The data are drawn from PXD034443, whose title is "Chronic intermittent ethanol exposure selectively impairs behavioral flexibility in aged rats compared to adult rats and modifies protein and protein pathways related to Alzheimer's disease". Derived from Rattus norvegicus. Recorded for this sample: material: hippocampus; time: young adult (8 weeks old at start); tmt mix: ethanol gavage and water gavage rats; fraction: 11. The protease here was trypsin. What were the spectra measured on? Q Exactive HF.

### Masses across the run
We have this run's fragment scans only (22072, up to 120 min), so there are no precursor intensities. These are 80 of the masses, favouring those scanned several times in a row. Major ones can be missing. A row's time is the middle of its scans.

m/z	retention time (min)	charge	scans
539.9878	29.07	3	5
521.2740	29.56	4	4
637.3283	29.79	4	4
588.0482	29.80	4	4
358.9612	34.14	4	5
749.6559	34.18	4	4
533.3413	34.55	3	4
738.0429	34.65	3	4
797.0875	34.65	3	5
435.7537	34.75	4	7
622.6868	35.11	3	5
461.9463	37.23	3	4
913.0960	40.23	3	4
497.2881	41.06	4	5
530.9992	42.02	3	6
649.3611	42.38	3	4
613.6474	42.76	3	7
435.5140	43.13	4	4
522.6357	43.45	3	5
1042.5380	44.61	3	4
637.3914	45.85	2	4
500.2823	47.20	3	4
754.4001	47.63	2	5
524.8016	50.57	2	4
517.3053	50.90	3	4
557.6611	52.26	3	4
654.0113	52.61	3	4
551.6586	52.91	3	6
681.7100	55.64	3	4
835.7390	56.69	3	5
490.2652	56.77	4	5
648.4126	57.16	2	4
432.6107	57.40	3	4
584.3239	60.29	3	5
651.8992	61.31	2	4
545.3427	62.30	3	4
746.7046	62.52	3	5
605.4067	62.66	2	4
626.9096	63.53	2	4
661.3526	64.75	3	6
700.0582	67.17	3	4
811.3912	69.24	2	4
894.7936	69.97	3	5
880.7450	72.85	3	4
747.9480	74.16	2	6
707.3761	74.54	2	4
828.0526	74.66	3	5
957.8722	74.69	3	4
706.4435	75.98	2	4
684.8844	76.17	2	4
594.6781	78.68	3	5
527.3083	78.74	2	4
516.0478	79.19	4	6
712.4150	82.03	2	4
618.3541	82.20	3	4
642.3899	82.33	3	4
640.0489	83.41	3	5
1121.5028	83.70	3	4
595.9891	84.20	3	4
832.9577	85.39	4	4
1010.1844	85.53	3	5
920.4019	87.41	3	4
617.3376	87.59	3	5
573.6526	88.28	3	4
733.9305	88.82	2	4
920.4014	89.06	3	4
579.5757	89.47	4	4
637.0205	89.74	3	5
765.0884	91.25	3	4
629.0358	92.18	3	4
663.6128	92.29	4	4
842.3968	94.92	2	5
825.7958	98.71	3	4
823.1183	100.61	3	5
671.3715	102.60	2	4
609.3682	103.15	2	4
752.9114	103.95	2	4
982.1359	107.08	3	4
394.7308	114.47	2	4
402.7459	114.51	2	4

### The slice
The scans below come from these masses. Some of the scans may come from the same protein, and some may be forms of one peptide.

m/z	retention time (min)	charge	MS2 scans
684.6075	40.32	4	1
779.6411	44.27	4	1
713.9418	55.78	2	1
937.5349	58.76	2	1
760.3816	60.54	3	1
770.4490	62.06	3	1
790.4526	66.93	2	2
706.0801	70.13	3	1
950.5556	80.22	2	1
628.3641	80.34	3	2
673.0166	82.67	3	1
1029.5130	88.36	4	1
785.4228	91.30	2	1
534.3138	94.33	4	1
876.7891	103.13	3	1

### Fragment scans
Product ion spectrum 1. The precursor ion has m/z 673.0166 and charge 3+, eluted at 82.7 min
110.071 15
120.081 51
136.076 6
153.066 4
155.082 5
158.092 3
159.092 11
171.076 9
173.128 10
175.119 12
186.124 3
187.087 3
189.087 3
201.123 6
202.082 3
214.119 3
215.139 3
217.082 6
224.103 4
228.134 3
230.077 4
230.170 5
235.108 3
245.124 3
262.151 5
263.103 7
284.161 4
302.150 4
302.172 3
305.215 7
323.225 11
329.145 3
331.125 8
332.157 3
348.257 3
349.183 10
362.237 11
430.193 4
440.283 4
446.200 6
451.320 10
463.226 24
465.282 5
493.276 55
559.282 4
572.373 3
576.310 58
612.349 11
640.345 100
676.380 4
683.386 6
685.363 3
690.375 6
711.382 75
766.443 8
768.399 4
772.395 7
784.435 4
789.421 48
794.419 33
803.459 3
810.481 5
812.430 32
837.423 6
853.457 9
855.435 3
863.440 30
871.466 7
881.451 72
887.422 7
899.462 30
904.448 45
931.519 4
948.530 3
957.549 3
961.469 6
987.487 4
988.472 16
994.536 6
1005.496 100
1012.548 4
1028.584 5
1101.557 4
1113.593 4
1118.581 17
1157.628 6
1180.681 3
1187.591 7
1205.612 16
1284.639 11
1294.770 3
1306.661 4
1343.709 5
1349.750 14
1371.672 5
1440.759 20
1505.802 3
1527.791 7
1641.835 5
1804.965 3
Identified fragments: 120.081 -> Imm-F | 158.092 -> y1-NH3 | 171.076 -> internal TS-H2O | 173.128 -> internal SI-CO | 175.119 -> y1 | 186.124 -> internal NV-CO | 189.087 -> internal TS | 201.123 -> internal SI | 202.082 -> internal NS | 214.119 -> internal NV | 215.139 -> internal IT | 217.082 -> internal TD | 228.134 -> internal LN | 230.077 -> internal DN | 245.124 -> y2-NH3 | 262.151 -> y2 | 284.161 -> internal TSI-H2O | 302.172 -> internal TSI | 305.215 -> whole tag | 329.145 -> internal DNV | 331.125 -> internal TDN | 332.157 -> y3-NH3 | 349.183 -> y3 | 362.237 -> b1 | 430.193 -> internal TDNV | 446.200 -> y4-NH3 | 463.226 -> y4 | 465.282 -> a2 | 493.276 -> b2 | 559.282 -> y5-NH3 | 576.310 -> y5 | 612.349 -> a3 | 640.345 -> b3 | 683.386 -> a4 | 711.382 -> b4 | 772.395 -> y7-NH3 | 784.435 -> a5 | 789.421 -> y7 | 794.419 -> b5-H2O | 812.430 -> b5 | 871.466 -> a6 | 881.451 -> b6-H2O | 887.422 -> y8-NH3 | 899.462 -> b6 | 904.448 -> y8 | 987.487 -> y9-H2O | 988.472 -> y9-NH3 | 994.536 -> b7-H2O | 1005.496 -> y9 | 1012.548 -> b7 | 1101.557 -> y10-NH3 | 1113.593 -> b8 | 1118.581 -> y10 | 1205.612 -> y11 | 1306.661 -> y12
First choice: [+304.2071]-GMFATSITDNVLNSSR (confidence 99%)
Protein: Glycerol-3-phosphate acyltransferase 1, mitochondrial (Gpam, P97564)

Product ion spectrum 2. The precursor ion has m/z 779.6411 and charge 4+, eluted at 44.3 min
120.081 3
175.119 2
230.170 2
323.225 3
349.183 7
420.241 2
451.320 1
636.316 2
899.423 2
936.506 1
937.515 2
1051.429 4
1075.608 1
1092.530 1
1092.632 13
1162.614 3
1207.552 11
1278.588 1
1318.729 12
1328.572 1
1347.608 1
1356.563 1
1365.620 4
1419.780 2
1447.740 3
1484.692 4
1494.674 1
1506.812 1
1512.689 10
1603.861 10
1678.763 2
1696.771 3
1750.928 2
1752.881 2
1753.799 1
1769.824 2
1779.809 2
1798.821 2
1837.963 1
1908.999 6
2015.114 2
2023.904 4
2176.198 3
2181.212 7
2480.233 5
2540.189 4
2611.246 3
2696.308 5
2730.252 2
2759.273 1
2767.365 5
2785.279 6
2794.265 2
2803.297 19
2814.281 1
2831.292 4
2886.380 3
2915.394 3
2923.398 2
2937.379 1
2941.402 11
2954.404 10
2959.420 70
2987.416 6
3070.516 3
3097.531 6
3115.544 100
Identified fragments: 120.081 -> Imm-F | 175.119 -> y1 | 349.183 -> y3 | 420.241 -> b1 | 636.316 -> b3 | 1075.608 -> y7-NH3 | 1092.530 -> b7 | 1092.632 -> y7 | 1207.552 -> b8 | 1278.588 -> b9 | 1318.729 -> y9 | 1347.608 -> b10-H2O | 1365.620 -> b10 | 1419.780 -> y10 | 1484.692 -> a11 | 1494.674 -> b11-H2O | 1506.812 -> y11 | 1512.689 -> b11 | 1603.861 -> y12 | 1678.763 -> b13-H2O | 1696.771 -> b13 | 1750.928 -> y13 | 1779.809 -> b14-H2O | 1837.963 -> y14 | 1908.999 -> y15 | 2023.904 -> b16 | 2480.233 -> y20 | 2696.308 -> y22 | 2767.365 -> b20 | 2923.398 -> b22-H2O | 3115.544 -> prec
First choice: [+304.2071]-DSEGRNEDASFPSTPEPVK[+304.2071]DSSR (confidence 99%)
Protein: Reticulon-4 (Rtn4, Q9JK11)

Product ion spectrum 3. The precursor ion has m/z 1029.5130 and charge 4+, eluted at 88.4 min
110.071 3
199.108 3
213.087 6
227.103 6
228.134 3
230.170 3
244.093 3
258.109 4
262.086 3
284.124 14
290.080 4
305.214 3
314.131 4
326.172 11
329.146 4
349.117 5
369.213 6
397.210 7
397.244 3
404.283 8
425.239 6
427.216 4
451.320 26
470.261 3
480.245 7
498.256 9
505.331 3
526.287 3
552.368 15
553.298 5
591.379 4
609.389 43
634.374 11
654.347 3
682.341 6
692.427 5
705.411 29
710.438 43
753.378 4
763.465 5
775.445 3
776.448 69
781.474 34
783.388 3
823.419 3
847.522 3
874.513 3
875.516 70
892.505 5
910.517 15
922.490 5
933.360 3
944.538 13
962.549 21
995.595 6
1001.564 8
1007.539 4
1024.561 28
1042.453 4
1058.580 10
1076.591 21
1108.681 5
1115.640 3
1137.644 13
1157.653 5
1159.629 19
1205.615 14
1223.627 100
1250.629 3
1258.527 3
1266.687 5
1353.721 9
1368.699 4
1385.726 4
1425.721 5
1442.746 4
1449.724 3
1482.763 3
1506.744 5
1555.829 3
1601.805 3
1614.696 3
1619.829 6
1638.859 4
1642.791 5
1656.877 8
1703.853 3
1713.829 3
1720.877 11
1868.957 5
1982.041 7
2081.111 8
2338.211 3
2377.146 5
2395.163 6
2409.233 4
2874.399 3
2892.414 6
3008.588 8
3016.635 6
Identified fragments: 199.108 -> internal TP | 213.087 -> internal PD | 227.103 -> internal PE | 228.134 -> internal VQ | 244.093 -> internal NE | 258.109 -> internal QE | 262.086 -> internal NM[+15.9949] | 284.124 -> internal PEG | 290.080 -> internal C[+57.0215]E | 305.214 -> whole tag | 326.172 -> internal PDL | 329.146 -> internal QEA | 349.117 -> internal SNM[+15.9949] | 369.213 -> internal GLTP | 397.210 -> internal PEGL | 404.283 -> b1 | 425.239 -> internal PDLV | 427.216 -> internal LTPD | 451.320 -> y1 | 470.261 -> internal LVQE | 498.256 -> internal PEGLT | 505.331 -> b2 | 552.368 -> y2 | 553.298 -> internal PDLVQ | 591.379 -> y3-H2O | 609.389 -> y3 | 634.374 -> b3 | 682.341 -> internal PDLVQE | 692.427 -> y4-H2O | 705.411 -> b4 | 710.438 -> y4 | 763.465 -> y5-H2O | 776.448 -> b5 | 781.474 -> y5 | 847.522 -> a6 | 875.516 -> b6 | 892.505 -> y6-H2O | 910.517 -> y6 | 944.538 -> b7-H2O | 962.549 -> b7 | 1007.539 -> y7-NH3 | 1024.561 -> y7 | 1058.580 -> b8-H2O | 1076.591 -> b8 | 1137.644 -> y8 | 1159.629 -> b9-CH4SO | 1205.615 -> b9-H2O | 1223.627 -> b9 | 1266.687 -> y9 | 1353.721 -> y10 | 1385.726 -> b11-CH4SO | 1442.746 -> b12-CH4SO | 1449.724 -> b11 | 1482.763 -> y11 | 1506.744 -> b12 | 1555.829 -> b13-CH4SO | 1601.805 -> b13-H2O | 1619.829 -> b13 | 1642.791 -> y12 | 1656.877 -> b14-CH4SO | 1703.853 -> b14-NH3 | 1713.829 -> y13 | 1720.877 -> b14 | 1868.957 -> b16-CH4SO | 1982.041 -> b17-CH4SO | 2081.111 -> b18-CH4SO | 2338.211 -> b20-CH4SO | 2377.146 -> y19-H2O | 2395.163 -> y19 | 2409.233 -> b21-CH4SO | 2874.399 -> y24-H2O | 2892.414 -> y24
First choice: [+304.2071]-VTEAAVSNM[+15.9949]PEGLTPDLVQEAC[+57.0215]ESELNEATGTK[+304.2071] (confidence 99%)
Protein: Reticulon-4 (Rtn4, Q9JK11)

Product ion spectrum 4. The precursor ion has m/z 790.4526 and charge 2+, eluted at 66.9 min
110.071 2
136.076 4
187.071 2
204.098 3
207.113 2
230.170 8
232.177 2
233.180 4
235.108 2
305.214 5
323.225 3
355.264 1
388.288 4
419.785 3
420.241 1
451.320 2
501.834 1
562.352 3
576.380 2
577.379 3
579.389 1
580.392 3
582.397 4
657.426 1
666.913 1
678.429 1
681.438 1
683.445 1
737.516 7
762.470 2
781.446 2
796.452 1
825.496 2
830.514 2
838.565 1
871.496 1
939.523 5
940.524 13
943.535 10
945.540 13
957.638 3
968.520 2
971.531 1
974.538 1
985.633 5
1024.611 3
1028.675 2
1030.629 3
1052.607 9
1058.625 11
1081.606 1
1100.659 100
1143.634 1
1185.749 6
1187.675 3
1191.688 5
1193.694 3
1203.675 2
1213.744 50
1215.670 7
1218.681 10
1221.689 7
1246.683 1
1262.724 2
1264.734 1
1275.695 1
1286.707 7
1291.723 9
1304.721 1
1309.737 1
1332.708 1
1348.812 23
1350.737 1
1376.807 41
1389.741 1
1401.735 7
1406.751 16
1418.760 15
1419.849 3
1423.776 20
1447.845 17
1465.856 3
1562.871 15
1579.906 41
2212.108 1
Identified fragments: 136.076 -> Imm-Y | 187.071 -> y2-NH3 | 204.098 -> y2 | 305.214 -> whole tag | 737.516 -> b1 | 781.446 -> prec-H2O^2+ | 838.565 -> b2 | 957.638 -> a3 | 985.633 -> b3 | 1100.659 -> b4 | 1185.749 -> a5 | 1213.744 -> b5 | 1348.812 -> a6 | 1376.807 -> b6 | 1419.849 -> a7 | 1447.845 -> b7 | 1579.906 -> prec
First choice: [+304.2071]-K[+304.2071]TFDLYAN (confidence 99%)
Protein: Isocitrate dehydrogenase [NAD] subunit alpha, mitochondrial (Idh3a, Q99NA5)

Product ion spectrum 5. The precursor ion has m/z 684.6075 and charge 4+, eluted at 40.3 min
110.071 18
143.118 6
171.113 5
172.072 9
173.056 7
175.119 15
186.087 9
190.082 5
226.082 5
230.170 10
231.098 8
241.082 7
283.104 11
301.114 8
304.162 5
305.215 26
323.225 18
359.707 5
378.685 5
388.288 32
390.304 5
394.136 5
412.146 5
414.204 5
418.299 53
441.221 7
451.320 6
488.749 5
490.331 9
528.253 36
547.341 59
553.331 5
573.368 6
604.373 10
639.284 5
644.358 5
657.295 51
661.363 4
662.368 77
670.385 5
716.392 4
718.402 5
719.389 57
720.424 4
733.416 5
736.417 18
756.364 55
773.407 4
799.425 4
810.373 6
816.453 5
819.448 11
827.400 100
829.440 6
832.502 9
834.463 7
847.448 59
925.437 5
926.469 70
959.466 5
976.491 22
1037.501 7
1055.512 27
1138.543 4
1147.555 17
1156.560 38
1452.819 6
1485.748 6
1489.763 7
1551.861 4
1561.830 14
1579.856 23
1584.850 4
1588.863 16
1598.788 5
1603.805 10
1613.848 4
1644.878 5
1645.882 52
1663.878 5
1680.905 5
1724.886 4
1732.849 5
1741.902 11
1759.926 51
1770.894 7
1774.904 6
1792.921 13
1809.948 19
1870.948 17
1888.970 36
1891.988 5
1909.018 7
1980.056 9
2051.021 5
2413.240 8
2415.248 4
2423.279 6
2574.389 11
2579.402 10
Identified fragments: 110.071 -> Imm-H | 143.118 -> internal VA-CO | 171.113 -> internal VA | 172.072 -> internal NG | 173.056 -> internal DG | 175.119 -> y1 | 186.087 -> internal GQ | 231.098 -> internal TE | 301.114 -> internal DGQ | 304.162 -> y2 | 305.215 -> whole tag | 378.685 -> y6^2+ | 390.304 -> a1 | 414.204 -> y7^2+ | 418.299 -> b1 | 441.221 -> y3 | 490.331 -> internal GK[+304.2071] | 528.253 -> y4 | 547.341 -> b2 | 604.373 -> internal NGK[+304.2071] | 639.284 -> y5-H2O | 644.358 -> b3-H2O | 657.295 -> y5 | 662.368 -> b3 | 719.389 -> b4 | 720.424 -> internal GK[+304.2071]TE | 733.416 -> internal ENGK[+304.2071] | 756.364 -> y6 | 810.373 -> y7-NH3 | 819.448 -> a5 | 827.400 -> y7 | 829.440 -> b5-H2O | 847.448 -> b5 | 926.469 -> y8 | 959.466 -> b6-NH3 | 976.491 -> b6 | 1037.501 -> y9-H2O | 1055.512 -> y9 | 1138.543 -> y10-H2O | 1147.555 -> b8 | 1156.560 -> y10 | 1551.861 -> a9 | 1579.856 -> b9 | 1588.863 -> y11 | 1645.882 -> y12 | 1663.878 -> b10-NH3 | 1680.905 -> b10 | 1741.902 -> y13-H2O | 1759.926 -> y13 | 1792.921 -> b11-NH3 | 1809.948 -> b11 | 1870.948 -> y14-H2O | 1888.970 -> y14 | 1891.988 -> b12-NH3 | 1909.018 -> b12 | 1980.056 -> b13 | 2415.248 -> b17-NH3
First choice: [+304.2071]-LEDGQENGK[+304.2071]TEVAVESHER (confidence 99%)
Protein: tRNA-dihydrouridine(47) synthase [NAD(P)(+)]-like (Dus3l, Q3KRC5)

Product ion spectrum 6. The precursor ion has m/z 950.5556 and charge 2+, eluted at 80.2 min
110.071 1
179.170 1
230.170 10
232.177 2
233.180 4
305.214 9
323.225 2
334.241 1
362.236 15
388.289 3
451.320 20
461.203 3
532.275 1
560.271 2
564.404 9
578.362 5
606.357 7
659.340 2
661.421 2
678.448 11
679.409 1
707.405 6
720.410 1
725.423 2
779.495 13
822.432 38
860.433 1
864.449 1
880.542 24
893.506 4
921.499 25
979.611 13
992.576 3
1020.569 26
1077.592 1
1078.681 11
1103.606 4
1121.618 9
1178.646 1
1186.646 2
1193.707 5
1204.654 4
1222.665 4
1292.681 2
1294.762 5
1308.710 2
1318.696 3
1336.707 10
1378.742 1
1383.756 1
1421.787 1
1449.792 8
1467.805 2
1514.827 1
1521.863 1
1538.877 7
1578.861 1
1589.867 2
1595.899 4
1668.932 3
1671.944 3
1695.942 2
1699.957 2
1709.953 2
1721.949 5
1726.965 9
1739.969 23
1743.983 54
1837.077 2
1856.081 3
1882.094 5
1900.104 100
Identified fragments: 305.214 -> whole tag | 334.241 -> a1 | 362.236 -> b1 | 451.320 -> y1 | 461.203 -> internal PFTD | 560.271 -> internal PFTDV | 564.404 -> y2 | 578.362 -> a3 | 606.357 -> b3 | 659.340 -> internal PFTDVV | 661.421 -> y3-NH3 | 678.448 -> y3 | 679.409 -> a4 | 707.405 -> b4 | 779.495 -> y4 | 822.432 -> b5 | 880.542 -> y5 | 893.506 -> a6 | 921.499 -> b6 | 979.611 -> y6 | 992.576 -> a7 | 1020.569 -> b7 | 1078.681 -> y7 | 1103.606 -> b8-H2O | 1121.618 -> b8 | 1193.707 -> y8 | 1204.654 -> b9-H2O | 1222.665 -> b9 | 1294.762 -> y9 | 1308.710 -> a10 | 1318.696 -> b10-H2O | 1336.707 -> b10 | 1421.787 -> a11 | 1449.792 -> b11 | 1538.877 -> y11 | 1900.104 -> prec
First choice: [+304.2071]-GPFTDVVTTNLK[+304.2071] (confidence 99%)
Protein: Vesicle-associated membrane protein-associated protein A (Vapa, Q9Z270) (or a close relative)

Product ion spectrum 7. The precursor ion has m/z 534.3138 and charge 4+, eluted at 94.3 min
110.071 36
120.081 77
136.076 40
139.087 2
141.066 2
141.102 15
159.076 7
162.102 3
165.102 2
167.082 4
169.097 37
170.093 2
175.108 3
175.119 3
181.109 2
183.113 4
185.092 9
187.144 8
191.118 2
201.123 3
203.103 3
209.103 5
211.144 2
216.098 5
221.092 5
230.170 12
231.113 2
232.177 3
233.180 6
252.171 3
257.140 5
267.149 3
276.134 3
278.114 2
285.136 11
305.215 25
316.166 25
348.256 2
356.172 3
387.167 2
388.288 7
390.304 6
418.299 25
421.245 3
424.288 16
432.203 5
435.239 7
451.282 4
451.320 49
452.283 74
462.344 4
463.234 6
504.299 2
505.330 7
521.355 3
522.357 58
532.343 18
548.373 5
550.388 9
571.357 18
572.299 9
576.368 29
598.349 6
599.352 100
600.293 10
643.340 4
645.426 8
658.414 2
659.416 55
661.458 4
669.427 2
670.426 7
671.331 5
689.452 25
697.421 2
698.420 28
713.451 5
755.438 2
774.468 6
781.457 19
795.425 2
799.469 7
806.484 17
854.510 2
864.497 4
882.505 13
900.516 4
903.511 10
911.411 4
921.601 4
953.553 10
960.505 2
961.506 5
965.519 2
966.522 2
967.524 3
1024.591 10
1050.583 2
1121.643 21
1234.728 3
Identified fragments: 110.071 -> Imm-H | 120.081 -> Imm-F | 141.102 -> internal PA-CO | 169.097 -> internal PA | 175.108 -> internal TT-CO | 181.109 -> internal HA-CO | 183.113 -> internal VT-H2O | 185.092 -> internal TT-H2O | 201.123 -> internal VT | 203.103 -> internal TT | 209.103 -> internal HA | 211.144 -> internal LP | 257.140 -> internal FH-CO | 285.136 -> internal FH | 305.215 -> whole tag | 316.166 -> internal PAF | 356.172 -> internal FHA | 424.288 -> a1 | 432.203 -> internal FFH | 451.320 -> y1 | 452.283 -> b1 | 463.234 -> internal PAFF | 505.330 -> y2-NH3 | 522.357 -> y2 | 571.357 -> a2 | 599.352 -> b2 | 600.293 -> internal PAFFH | 659.416 -> y3 | 670.426 -> a3 | 671.331 -> internal PAFFHA | 698.420 -> b3 | 781.457 -> b4-H2O | 799.469 -> b4 | 806.484 -> y4 | 882.505 -> b5-H2O | 900.516 -> b5 | 953.553 -> y5 | 1024.591 -> y6 | 1121.643 -> y7 | 1234.728 -> y8
First choice: [+304.2071]-FFVTTLPAFFHAK[+304.2071] (confidence 99%)
Protein: Thioredoxin-related transmembrane protein 4 (Tmx4, G3V912)

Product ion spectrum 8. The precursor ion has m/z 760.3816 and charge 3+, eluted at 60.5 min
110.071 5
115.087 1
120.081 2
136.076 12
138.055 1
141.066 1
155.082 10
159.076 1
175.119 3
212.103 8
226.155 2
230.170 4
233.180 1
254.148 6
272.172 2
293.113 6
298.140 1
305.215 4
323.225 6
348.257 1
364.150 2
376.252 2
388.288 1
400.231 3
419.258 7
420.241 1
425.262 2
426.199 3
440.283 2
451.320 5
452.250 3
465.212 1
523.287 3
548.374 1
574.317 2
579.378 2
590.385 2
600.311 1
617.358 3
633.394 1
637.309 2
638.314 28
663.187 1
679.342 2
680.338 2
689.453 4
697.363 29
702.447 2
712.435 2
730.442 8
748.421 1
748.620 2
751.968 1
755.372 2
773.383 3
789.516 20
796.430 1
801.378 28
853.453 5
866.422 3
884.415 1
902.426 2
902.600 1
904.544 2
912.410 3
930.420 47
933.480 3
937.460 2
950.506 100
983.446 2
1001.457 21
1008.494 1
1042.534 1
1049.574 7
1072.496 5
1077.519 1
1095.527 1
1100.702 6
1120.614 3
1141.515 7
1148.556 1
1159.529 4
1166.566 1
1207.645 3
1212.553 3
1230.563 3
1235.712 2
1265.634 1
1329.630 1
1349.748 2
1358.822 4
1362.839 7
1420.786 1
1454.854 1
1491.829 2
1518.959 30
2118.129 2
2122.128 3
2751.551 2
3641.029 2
Identified fragments: 136.076 -> Imm-Y | 141.066 -> internal AS-H2O | 155.082 -> internal PG | 159.076 -> internal AS | 175.119 -> y1 | 254.148 -> internal VPG | 272.172 -> y2 | 293.113 -> internal YE | 298.140 -> internal PAE | 305.215 -> whole tag | 364.150 -> internal YEA | 400.231 -> y3 | 426.199 -> internal PAEQ | 452.250 -> b1 | 523.287 -> b2 | 574.317 -> b3-CH4SO | 600.311 -> y5 | 638.314 -> b3 | 680.338 -> y6-NH3 | 697.363 -> y6 | 773.383 -> a4 | 796.430 -> y7 | 801.378 -> b4 | 853.453 -> y8 | 866.422 -> b5-CH4SO | 902.426 -> a5 | 912.410 -> b5-H2O | 930.420 -> b5 | 933.480 -> y9-NH3 | 937.460 -> b6-CH4SO | 950.506 -> y9 | 983.446 -> b6-H2O | 1001.457 -> b6 | 1008.494 -> b7-CH4SO | 1049.574 -> y10 | 1072.496 -> b7 | 1095.527 -> b8-CH4SO | 1120.614 -> y11 | 1141.515 -> b8-H2O | 1159.529 -> b8 | 1166.566 -> b9-CH4SO | 1207.645 -> y12 | 1212.553 -> b9-H2O | 1230.563 -> b9 | 1265.634 -> b10-CH4SO | 1329.630 -> b10
First choice: [+304.2071]-M[+15.9949]ADYEAASAVPGVPAEQPR (confidence 99%)
Protein: Mitochondrial import inner membrane translocase subunit Tim10 B (Timm10b, Q9R1B1)

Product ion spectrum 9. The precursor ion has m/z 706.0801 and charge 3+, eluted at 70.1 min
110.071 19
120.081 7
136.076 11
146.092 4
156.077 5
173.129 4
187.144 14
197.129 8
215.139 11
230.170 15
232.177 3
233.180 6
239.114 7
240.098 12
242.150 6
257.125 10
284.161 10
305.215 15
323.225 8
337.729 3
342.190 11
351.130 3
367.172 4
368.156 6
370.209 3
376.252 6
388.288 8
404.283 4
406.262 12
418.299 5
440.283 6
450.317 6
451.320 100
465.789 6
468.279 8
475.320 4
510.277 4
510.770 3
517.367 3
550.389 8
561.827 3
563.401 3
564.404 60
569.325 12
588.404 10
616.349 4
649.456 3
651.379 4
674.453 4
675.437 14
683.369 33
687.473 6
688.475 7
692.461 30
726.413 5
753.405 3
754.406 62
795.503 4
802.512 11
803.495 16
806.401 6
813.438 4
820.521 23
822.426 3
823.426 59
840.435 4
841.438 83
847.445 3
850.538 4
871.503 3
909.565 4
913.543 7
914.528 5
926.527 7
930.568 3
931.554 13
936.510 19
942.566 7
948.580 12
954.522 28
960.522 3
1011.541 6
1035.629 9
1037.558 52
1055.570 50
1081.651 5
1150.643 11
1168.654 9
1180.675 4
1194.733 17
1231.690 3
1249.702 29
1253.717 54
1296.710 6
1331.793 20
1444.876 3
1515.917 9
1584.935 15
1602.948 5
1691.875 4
Identified fragments: 136.076 -> Imm-Y | 187.144 -> internal IT-CO | 197.129 -> internal IT-H2O | 215.139 -> internal IT | 242.150 -> internal LQ | 257.125 -> internal QQ | 305.215 -> whole tag | 370.209 -> internal LQQ | 406.262 -> b1 | 451.320 -> y1 | 564.404 -> y2 | 569.325 -> b2 | 674.453 -> y3-H2O | 675.437 -> y3-NH3 | 683.369 -> b3 | 692.461 -> y3 | 726.413 -> a4 | 754.406 -> b4 | 802.512 -> y4-H2O | 803.495 -> y4-NH3 | 813.438 -> a5 | 820.521 -> y4 | 823.426 -> b5-H2O | 841.438 -> b5 | 926.527 -> a6 | 931.554 -> y5-NH3 | 936.510 -> b6-H2O | 948.580 -> y5 | 954.522 -> b6 | 1037.558 -> b7-H2O | 1055.570 -> b7 | 1150.643 -> b8-H2O | 1168.654 -> b8 | 1296.710 -> b9
First choice: [+304.2071]-TYNASITLQQQLK[+304.2071] (confidence 99%)
Protein: DNA topoisomerase 1 (Top1, Q9WUL0)

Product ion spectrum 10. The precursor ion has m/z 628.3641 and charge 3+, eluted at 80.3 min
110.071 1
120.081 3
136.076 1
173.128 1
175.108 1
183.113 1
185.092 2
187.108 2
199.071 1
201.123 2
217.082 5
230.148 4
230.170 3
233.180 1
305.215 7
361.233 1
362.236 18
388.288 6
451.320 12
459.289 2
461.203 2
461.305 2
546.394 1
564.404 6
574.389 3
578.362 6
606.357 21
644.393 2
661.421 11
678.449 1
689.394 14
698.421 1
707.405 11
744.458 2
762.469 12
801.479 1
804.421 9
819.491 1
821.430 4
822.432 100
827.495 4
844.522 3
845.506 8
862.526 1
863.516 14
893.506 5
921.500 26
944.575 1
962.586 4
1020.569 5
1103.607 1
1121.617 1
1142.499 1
Relative to scan 6, the neutral mass is about 17.03 Da lighter. Recurring here: scan 6's b3, b4, b5, b6, b7, b8, y1 and y2. Moved by the same mass: that scan's y3 to 661.421, y4 to 762.469, y5 to 863.516, y6 to 962.586.
Identified fragments: 120.081 -> Imm-F | 173.128 -> internal VT-CO | 183.113 -> internal VT-H2O | 199.071 -> internal TN[-17.0265] | 201.123 -> internal VT | 217.082 -> internal TD | 305.215 -> whole tag | 362.236 -> b1 | 451.320 -> y1 | 459.289 -> b2 | 461.203 -> internal PFTD | 546.394 -> y2-H2O | 564.404 -> y2 | 578.362 -> a3 | 606.357 -> b3 | 644.393 -> y3-NH3 | 661.421 -> y3 | 689.394 -> b4-H2O | 707.405 -> b4 | 744.458 -> y4-H2O | 762.469 -> y4 | 804.421 -> b5-H2O | 822.432 -> b5 | 845.506 -> y5-H2O | 863.516 -> y5 | 893.506 -> a6 | 921.500 -> b6 | 944.575 -> y6-H2O | 962.586 -> y6 | 1020.569 -> b7 | 1103.607 -> b8-H2O | 1121.617 -> b8
First choice: [+304.2071]-GPFTDVVTTN[-17.0265]LK[+304.2071] (confidence 75%); alternatively something unlisted (confidence 25%)
Protein: Vesicle-associated membrane protein-associated protein A (Vapa, Q9Z270) (or a close relative), if the peptide is right

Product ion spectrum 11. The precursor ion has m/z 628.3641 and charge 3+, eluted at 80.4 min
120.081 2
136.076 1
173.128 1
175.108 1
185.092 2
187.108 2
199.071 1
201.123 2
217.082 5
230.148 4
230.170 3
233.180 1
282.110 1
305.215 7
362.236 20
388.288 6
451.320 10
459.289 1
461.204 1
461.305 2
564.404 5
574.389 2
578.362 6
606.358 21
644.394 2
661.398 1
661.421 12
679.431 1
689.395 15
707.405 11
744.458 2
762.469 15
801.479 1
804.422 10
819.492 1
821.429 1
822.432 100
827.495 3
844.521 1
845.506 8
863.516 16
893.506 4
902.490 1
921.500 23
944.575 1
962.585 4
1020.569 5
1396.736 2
Relative to scan 6, the neutral mass is about 17.03 Da lighter. Recurring here: scan 6's b1, b3, b4, b5, b6, b7, y1 and y2. Shifted by that mass: scan 6's y3 to 661.421, y4 to 762.469, y5 to 863.516, y6 to 962.585.
Identified fragments: 120.081 -> Imm-F | 173.128 -> internal VT-CO | 199.071 -> internal TN[-17.0265] | 201.123 -> internal VT | 217.082 -> internal TD | 305.215 -> whole tag | 362.236 -> b1 | 451.320 -> y1 | 459.289 -> b2 | 461.204 -> internal PFTD | 564.404 -> y2 | 578.362 -> a3 | 606.358 -> b3 | 644.394 -> y3-NH3 | 661.421 -> y3 | 689.395 -> b4-H2O | 707.405 -> b4 | 744.458 -> y4-H2O | 762.469 -> y4 | 804.422 -> b5-H2O | 822.432 -> b5 | 845.506 -> y5-H2O | 863.516 -> y5 | 893.506 -> a6 | 921.500 -> b6 | 944.575 -> y6-H2O | 962.585 -> y6 | 1020.569 -> b7
First choice: [+304.2071]-GPFTDVVTTN[-17.0265]LK[+304.2071] (confidence 75%); alternatively something unlisted (confidence 25%)
Protein: Vesicle-associated membrane protein-associated protein A (Vapa, Q9Z270) (or a close relative), if the peptide is right

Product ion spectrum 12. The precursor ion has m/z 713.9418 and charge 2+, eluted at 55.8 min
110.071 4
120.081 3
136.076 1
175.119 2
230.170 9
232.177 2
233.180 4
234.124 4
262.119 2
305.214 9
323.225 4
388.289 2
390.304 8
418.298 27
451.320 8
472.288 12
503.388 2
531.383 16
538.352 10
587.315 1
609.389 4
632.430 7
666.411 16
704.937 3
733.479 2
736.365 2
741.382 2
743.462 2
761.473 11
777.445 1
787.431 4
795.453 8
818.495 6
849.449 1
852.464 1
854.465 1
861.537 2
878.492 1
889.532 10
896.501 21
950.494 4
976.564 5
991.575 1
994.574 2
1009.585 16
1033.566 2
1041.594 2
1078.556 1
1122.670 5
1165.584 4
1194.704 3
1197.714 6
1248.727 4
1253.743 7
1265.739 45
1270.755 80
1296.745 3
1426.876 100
Identified fragments: 305.214 -> whole tag | 390.304 -> a1 | 418.298 -> b1 | 451.320 -> y1 | 503.388 -> a2 | 531.383 -> b2 | 538.352 -> y2 | 609.389 -> y3 | 632.430 -> b3 | 666.411 -> y4 | 704.937 -> prec-H2O^2+ | 733.479 -> a4 | 743.462 -> b4-H2O | 761.473 -> b4 | 777.445 -> y5-H2O | 795.453 -> y5 | 818.495 -> b5 | 861.537 -> a6 | 878.492 -> y6-H2O | 889.532 -> b6 | 896.501 -> y6 | 976.564 -> b7 | 991.575 -> y7-H2O | 1009.585 -> y7 | 1426.876 -> prec
First choice: [+304.2071]-LITEGASK[+304.2071] (confidence 99%)
Protein: Isocitrate dehydrogenase [NAD] subunit alpha, mitochondrial (Idh3a, Q99NA5)

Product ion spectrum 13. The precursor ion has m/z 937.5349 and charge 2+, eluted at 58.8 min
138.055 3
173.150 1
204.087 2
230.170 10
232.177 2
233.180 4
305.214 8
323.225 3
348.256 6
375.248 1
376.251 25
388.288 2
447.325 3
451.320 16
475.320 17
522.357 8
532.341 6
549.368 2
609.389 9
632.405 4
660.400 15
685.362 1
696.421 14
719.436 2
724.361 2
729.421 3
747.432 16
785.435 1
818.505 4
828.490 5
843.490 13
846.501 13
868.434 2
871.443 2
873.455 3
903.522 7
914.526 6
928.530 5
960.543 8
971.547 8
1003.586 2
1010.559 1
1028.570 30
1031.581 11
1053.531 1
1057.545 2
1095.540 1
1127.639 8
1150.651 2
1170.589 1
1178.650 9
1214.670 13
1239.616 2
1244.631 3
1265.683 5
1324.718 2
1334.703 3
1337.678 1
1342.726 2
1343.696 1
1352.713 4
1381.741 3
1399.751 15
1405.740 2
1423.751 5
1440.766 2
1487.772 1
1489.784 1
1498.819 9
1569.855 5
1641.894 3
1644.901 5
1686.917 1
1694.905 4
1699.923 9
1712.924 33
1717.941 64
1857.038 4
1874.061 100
Identified fragments: 305.214 -> whole tag | 348.256 -> a1 | 376.251 -> b1 | 447.325 -> a2 | 451.320 -> y1 | 475.320 -> b2 | 522.357 -> y2 | 532.341 -> b3 | 609.389 -> y3 | 632.405 -> a4 | 660.400 -> b4 | 696.421 -> y4 | 719.436 -> a5 | 729.421 -> b5-H2O | 747.432 -> b5 | 818.505 -> a6 | 828.490 -> b6-H2O | 843.490 -> y5 | 846.501 -> b6 | 903.522 -> b7 | 914.526 -> y6 | 928.530 -> prec-H2O^2+ | 960.543 -> b8 | 971.547 -> y7 | 1003.586 -> a9 | 1010.559 -> y8-H2O | 1028.570 -> y8 | 1031.581 -> b9 | 1127.639 -> y9 | 1150.651 -> a10 | 1178.650 -> b10 | 1214.670 -> y10 | 1265.683 -> b11 | 1324.718 -> y11-H2O | 1334.703 -> b12-H2O | 1342.726 -> y11 | 1352.713 -> b12 | 1381.741 -> y12-H2O | 1399.751 -> y12 | 1405.740 -> b13-H2O | 1423.751 -> b13 | 1498.819 -> y13 | 1874.061 -> prec
First choice: [+304.2071]-AVGQSVGGAFSSAK[+304.2071] (confidence 99%)
Protein: AVL9 cell migration associated (Avl9, A0A8I5ZNY0)

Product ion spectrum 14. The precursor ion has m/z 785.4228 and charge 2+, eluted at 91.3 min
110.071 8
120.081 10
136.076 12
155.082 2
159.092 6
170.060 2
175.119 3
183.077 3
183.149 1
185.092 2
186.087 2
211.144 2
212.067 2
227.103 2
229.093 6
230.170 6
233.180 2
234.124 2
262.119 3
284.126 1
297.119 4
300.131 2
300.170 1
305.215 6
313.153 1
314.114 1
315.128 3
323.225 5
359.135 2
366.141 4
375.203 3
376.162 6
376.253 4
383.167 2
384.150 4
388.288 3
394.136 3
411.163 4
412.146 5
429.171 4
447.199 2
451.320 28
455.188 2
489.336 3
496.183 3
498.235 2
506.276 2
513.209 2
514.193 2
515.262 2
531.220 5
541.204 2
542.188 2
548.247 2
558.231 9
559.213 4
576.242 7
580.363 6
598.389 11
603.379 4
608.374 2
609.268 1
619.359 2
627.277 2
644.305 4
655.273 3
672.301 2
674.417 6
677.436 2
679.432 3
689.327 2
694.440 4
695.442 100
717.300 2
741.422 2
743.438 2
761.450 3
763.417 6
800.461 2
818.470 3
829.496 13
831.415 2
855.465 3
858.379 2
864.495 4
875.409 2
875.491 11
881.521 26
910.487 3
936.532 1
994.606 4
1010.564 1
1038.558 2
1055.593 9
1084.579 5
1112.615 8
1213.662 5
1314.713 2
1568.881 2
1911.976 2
Identified fragments: 120.081 -> Imm-F | 159.092 -> Imm-W | 183.077 -> b2-H2O | 186.087 -> internal AN | 229.093 -> internal NN | 234.124 -> internal NF-CO | 262.119 -> internal NF | 297.119 -> b3-H2O | 300.131 -> internal ANN | 300.170 -> internal LW | 305.215 -> whole tag | 315.128 -> b3 | 375.203 -> internal NFL | 376.162 -> internal NNF | 411.163 -> b4-H2O | 412.146 -> b4-NH3 | 429.171 -> b4 | 447.199 -> internal ANNF | 451.320 -> y1 | 548.247 -> a5 | 558.231 -> b5-H2O | 559.213 -> b5-NH3 | 576.242 -> b5 | 598.389 -> y2 | 672.301 -> b6-NH3 | 677.436 -> y3-H2O | 689.327 -> b6 | 695.442 -> y3 | 858.379 -> b7-NH3 | 864.495 -> y4-NH3 | 875.409 -> b7 | 881.521 -> y4 | 994.606 -> y5
First choice: EANNFLWPFK[+304.2071] (confidence 99%)
Protein: Large ribosomal subunit protein uL30 (Rpl7, P05426)

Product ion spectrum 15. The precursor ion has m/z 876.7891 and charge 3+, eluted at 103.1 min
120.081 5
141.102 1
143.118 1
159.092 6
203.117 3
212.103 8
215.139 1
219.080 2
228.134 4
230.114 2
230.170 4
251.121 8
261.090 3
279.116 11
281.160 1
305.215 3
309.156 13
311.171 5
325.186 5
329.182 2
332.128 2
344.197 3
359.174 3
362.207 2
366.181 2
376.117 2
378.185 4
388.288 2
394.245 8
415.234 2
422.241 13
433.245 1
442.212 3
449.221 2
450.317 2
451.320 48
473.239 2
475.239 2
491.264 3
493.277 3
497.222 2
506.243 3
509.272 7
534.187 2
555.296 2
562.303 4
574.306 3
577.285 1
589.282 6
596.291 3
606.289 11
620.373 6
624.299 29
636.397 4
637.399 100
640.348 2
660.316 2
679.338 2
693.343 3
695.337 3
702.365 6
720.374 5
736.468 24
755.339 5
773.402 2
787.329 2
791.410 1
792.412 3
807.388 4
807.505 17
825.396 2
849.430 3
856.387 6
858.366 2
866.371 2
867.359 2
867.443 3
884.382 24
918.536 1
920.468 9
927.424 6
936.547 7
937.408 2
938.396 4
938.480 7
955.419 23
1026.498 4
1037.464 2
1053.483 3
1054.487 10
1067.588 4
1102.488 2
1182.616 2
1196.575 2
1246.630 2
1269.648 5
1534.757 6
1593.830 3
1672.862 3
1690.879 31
Identified fragments: 120.081 -> Imm-F | 159.092 -> Imm-W | 212.103 -> internal PN | 215.139 -> internal TI | 228.134 -> internal VQ | 230.114 -> internal QT | 251.121 -> a2 | 261.090 -> internal ME | 279.116 -> b2 | 305.215 -> whole tag | 309.156 -> internal PPN | 311.171 -> internal VQT-H2O | 325.186 -> internal PNI | 329.182 -> internal VQT | 332.128 -> internal MEA | 344.197 -> internal TIF-H2O | 359.174 -> internal MVQ | 362.207 -> internal TIF | 376.117 -> internal DME | 378.185 -> b3 | 422.241 -> internal PPNI | 433.245 -> internal TIFA | 451.320 -> y1 | 506.243 -> b4 | 509.272 -> internal PPNIS | 589.282 -> b5-H2O | 620.373 -> y2-NH3 | 624.299 -> internal PPNISD | 637.399 -> y2 | 702.365 -> b6-H2O | 720.374 -> b6 | 736.468 -> y3 | 807.505 -> y4 | 849.430 -> b7-H2O | 867.443 -> b7 | 918.536 -> y5-H2O | 920.468 -> b8-H2O | 936.547 -> y5 | 938.480 -> b8 | 1067.588 -> y6 | 1182.616 -> y7 | 1246.630 -> b11 | 1269.648 -> y8 | 1593.830 -> y11 | 1672.862 -> y12-H2O | 1690.879 -> y12
First choice: FMVQTIFAPPNISDMEAVWK[+304.2071] (confidence 99%)
Protein: Vesicle-associated membrane protein-associated protein A (Vapa, Q9Z270)

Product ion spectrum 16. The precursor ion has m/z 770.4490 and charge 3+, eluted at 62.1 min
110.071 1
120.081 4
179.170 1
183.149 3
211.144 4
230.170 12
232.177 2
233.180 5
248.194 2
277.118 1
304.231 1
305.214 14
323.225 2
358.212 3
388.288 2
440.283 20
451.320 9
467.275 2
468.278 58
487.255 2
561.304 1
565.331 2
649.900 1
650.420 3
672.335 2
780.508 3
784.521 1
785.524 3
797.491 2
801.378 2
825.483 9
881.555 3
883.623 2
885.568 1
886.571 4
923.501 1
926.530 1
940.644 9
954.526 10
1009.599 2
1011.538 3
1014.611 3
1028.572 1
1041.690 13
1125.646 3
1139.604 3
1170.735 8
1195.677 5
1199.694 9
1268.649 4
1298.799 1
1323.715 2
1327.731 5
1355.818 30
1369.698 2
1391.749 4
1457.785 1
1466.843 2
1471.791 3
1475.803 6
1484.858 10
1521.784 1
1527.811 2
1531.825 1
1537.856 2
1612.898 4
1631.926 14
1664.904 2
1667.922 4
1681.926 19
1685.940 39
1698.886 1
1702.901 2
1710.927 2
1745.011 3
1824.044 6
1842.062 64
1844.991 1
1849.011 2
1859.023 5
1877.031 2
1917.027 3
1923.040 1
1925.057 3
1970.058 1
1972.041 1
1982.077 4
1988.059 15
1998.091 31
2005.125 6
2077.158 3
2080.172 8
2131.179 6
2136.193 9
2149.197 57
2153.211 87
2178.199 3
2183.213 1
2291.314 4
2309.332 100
Identified fragments: 120.081 -> Imm-F | 305.214 -> whole tag | 358.212 -> internal PLF | 440.283 -> a1 | 451.320 -> y1 | 468.278 -> b1 | 487.255 -> internal PLFE | 565.331 -> b2 | 649.900 -> y6^2+ | 650.420 -> a3 | 672.335 -> internal PLFEGQ | 797.491 -> a4 | 825.483 -> b4 | 883.623 -> y2 | 926.530 -> a5 | 940.644 -> y3 | 954.526 -> b5 | 1041.690 -> y4 | 1139.604 -> b7 | 1170.735 -> y5 | 1268.649 -> b8 | 1298.799 -> y6 | 1355.818 -> y7 | 1369.698 -> b9 | 1466.843 -> y8-H2O | 1484.858 -> y8 | 1631.926 -> y9 | 1745.011 -> y10 | 1824.044 -> y11-H2O | 1842.062 -> y11 | 1859.023 -> b11 | 2309.332 -> prec
First choice: [+304.2071]-YPLFEGQETGK[+304.2071]K[+304.2071] (confidence 99%)
Protein: Glycine--tRNA ligase (Gars1, Q5I0G4)

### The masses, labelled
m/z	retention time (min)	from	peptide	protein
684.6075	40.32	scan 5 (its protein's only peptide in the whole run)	[+304.2071]-LEDGQENGK[+304.2071]TEVAVESHER	Dus3l (rests on one peptide)
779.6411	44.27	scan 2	[+304.2071]-DSEGRNEDASFPSTPEPVK[+304.2071]DSSR	Rtn4
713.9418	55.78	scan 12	[+304.2071]-LITEGASK[+304.2071]	Idh3a
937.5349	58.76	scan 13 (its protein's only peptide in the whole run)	[+304.2071]-AVGQSVGGAFSSAK[+304.2071]	Avl9 (rests on one peptide)
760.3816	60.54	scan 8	[+304.2071]-M[+15.9949]ADYEAASAVPGVPAEQPR	Timm10b
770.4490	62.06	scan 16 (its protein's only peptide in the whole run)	[+304.2071]-YPLFEGQETGK[+304.2071]K[+304.2071]	Gars1 (rests on one peptide)
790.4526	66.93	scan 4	[+304.2071]-K[+304.2071]TFDLYAN	Idh3a
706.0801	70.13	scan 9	[+304.2071]-TYNASITLQQQLK[+304.2071]	Top1
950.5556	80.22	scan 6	[+304.2071]-GPFTDVVTTNLK[+304.2071]	Vapa (or a close relative)
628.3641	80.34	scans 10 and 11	[+304.2071]-GPFTDVVTTN[-17.0265]LK[+304.2071] (uncertain)	Vapa (or a close relative), if the peptide is right
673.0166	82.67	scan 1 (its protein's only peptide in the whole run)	[+304.2071]-GMFATSITDNVLNSSR	Gpam (rests on one peptide)
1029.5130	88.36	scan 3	[+304.2071]-VTEAAVSNM[+15.9949]PEGLTPDLVQEAC[+57.0215]ESELNEATGTK[+304.2071]	Rtn4
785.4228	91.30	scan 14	EANNFLWPFK[+304.2071]	Rpl7
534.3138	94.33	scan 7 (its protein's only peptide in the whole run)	[+304.2071]-FFVTTLPAFFHAK[+304.2071]	Tmx4 (rests on one peptide)
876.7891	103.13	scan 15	FMVQTIFAPPNISDMEAVWK[+304.2071]	Vapa

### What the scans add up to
- Scans 2 and 3: 2 peptides of Reticulon-4 (Rtn4, Q9JK11). These scans cover residues 416-438 and 515-547 of its 1163 residues.
- Scans 4 and 12: 2 peptides of Isocitrate dehydrogenase [NAD] subunit alpha, mitochondrial (Idh3a, Q99NA5). These scans cover residues 116-123 and 170-177 of its 366 residues.
- Scans 6 and 15: 2 peptides of Vesicle-associated membrane protein-associated protein A (Vapa, Q9Z270). These scans cover residues 27-38 and 95-114 of its 249 residues. 1 of the peptides could also come from a close relative. Scans 10 and 11 may belong here too.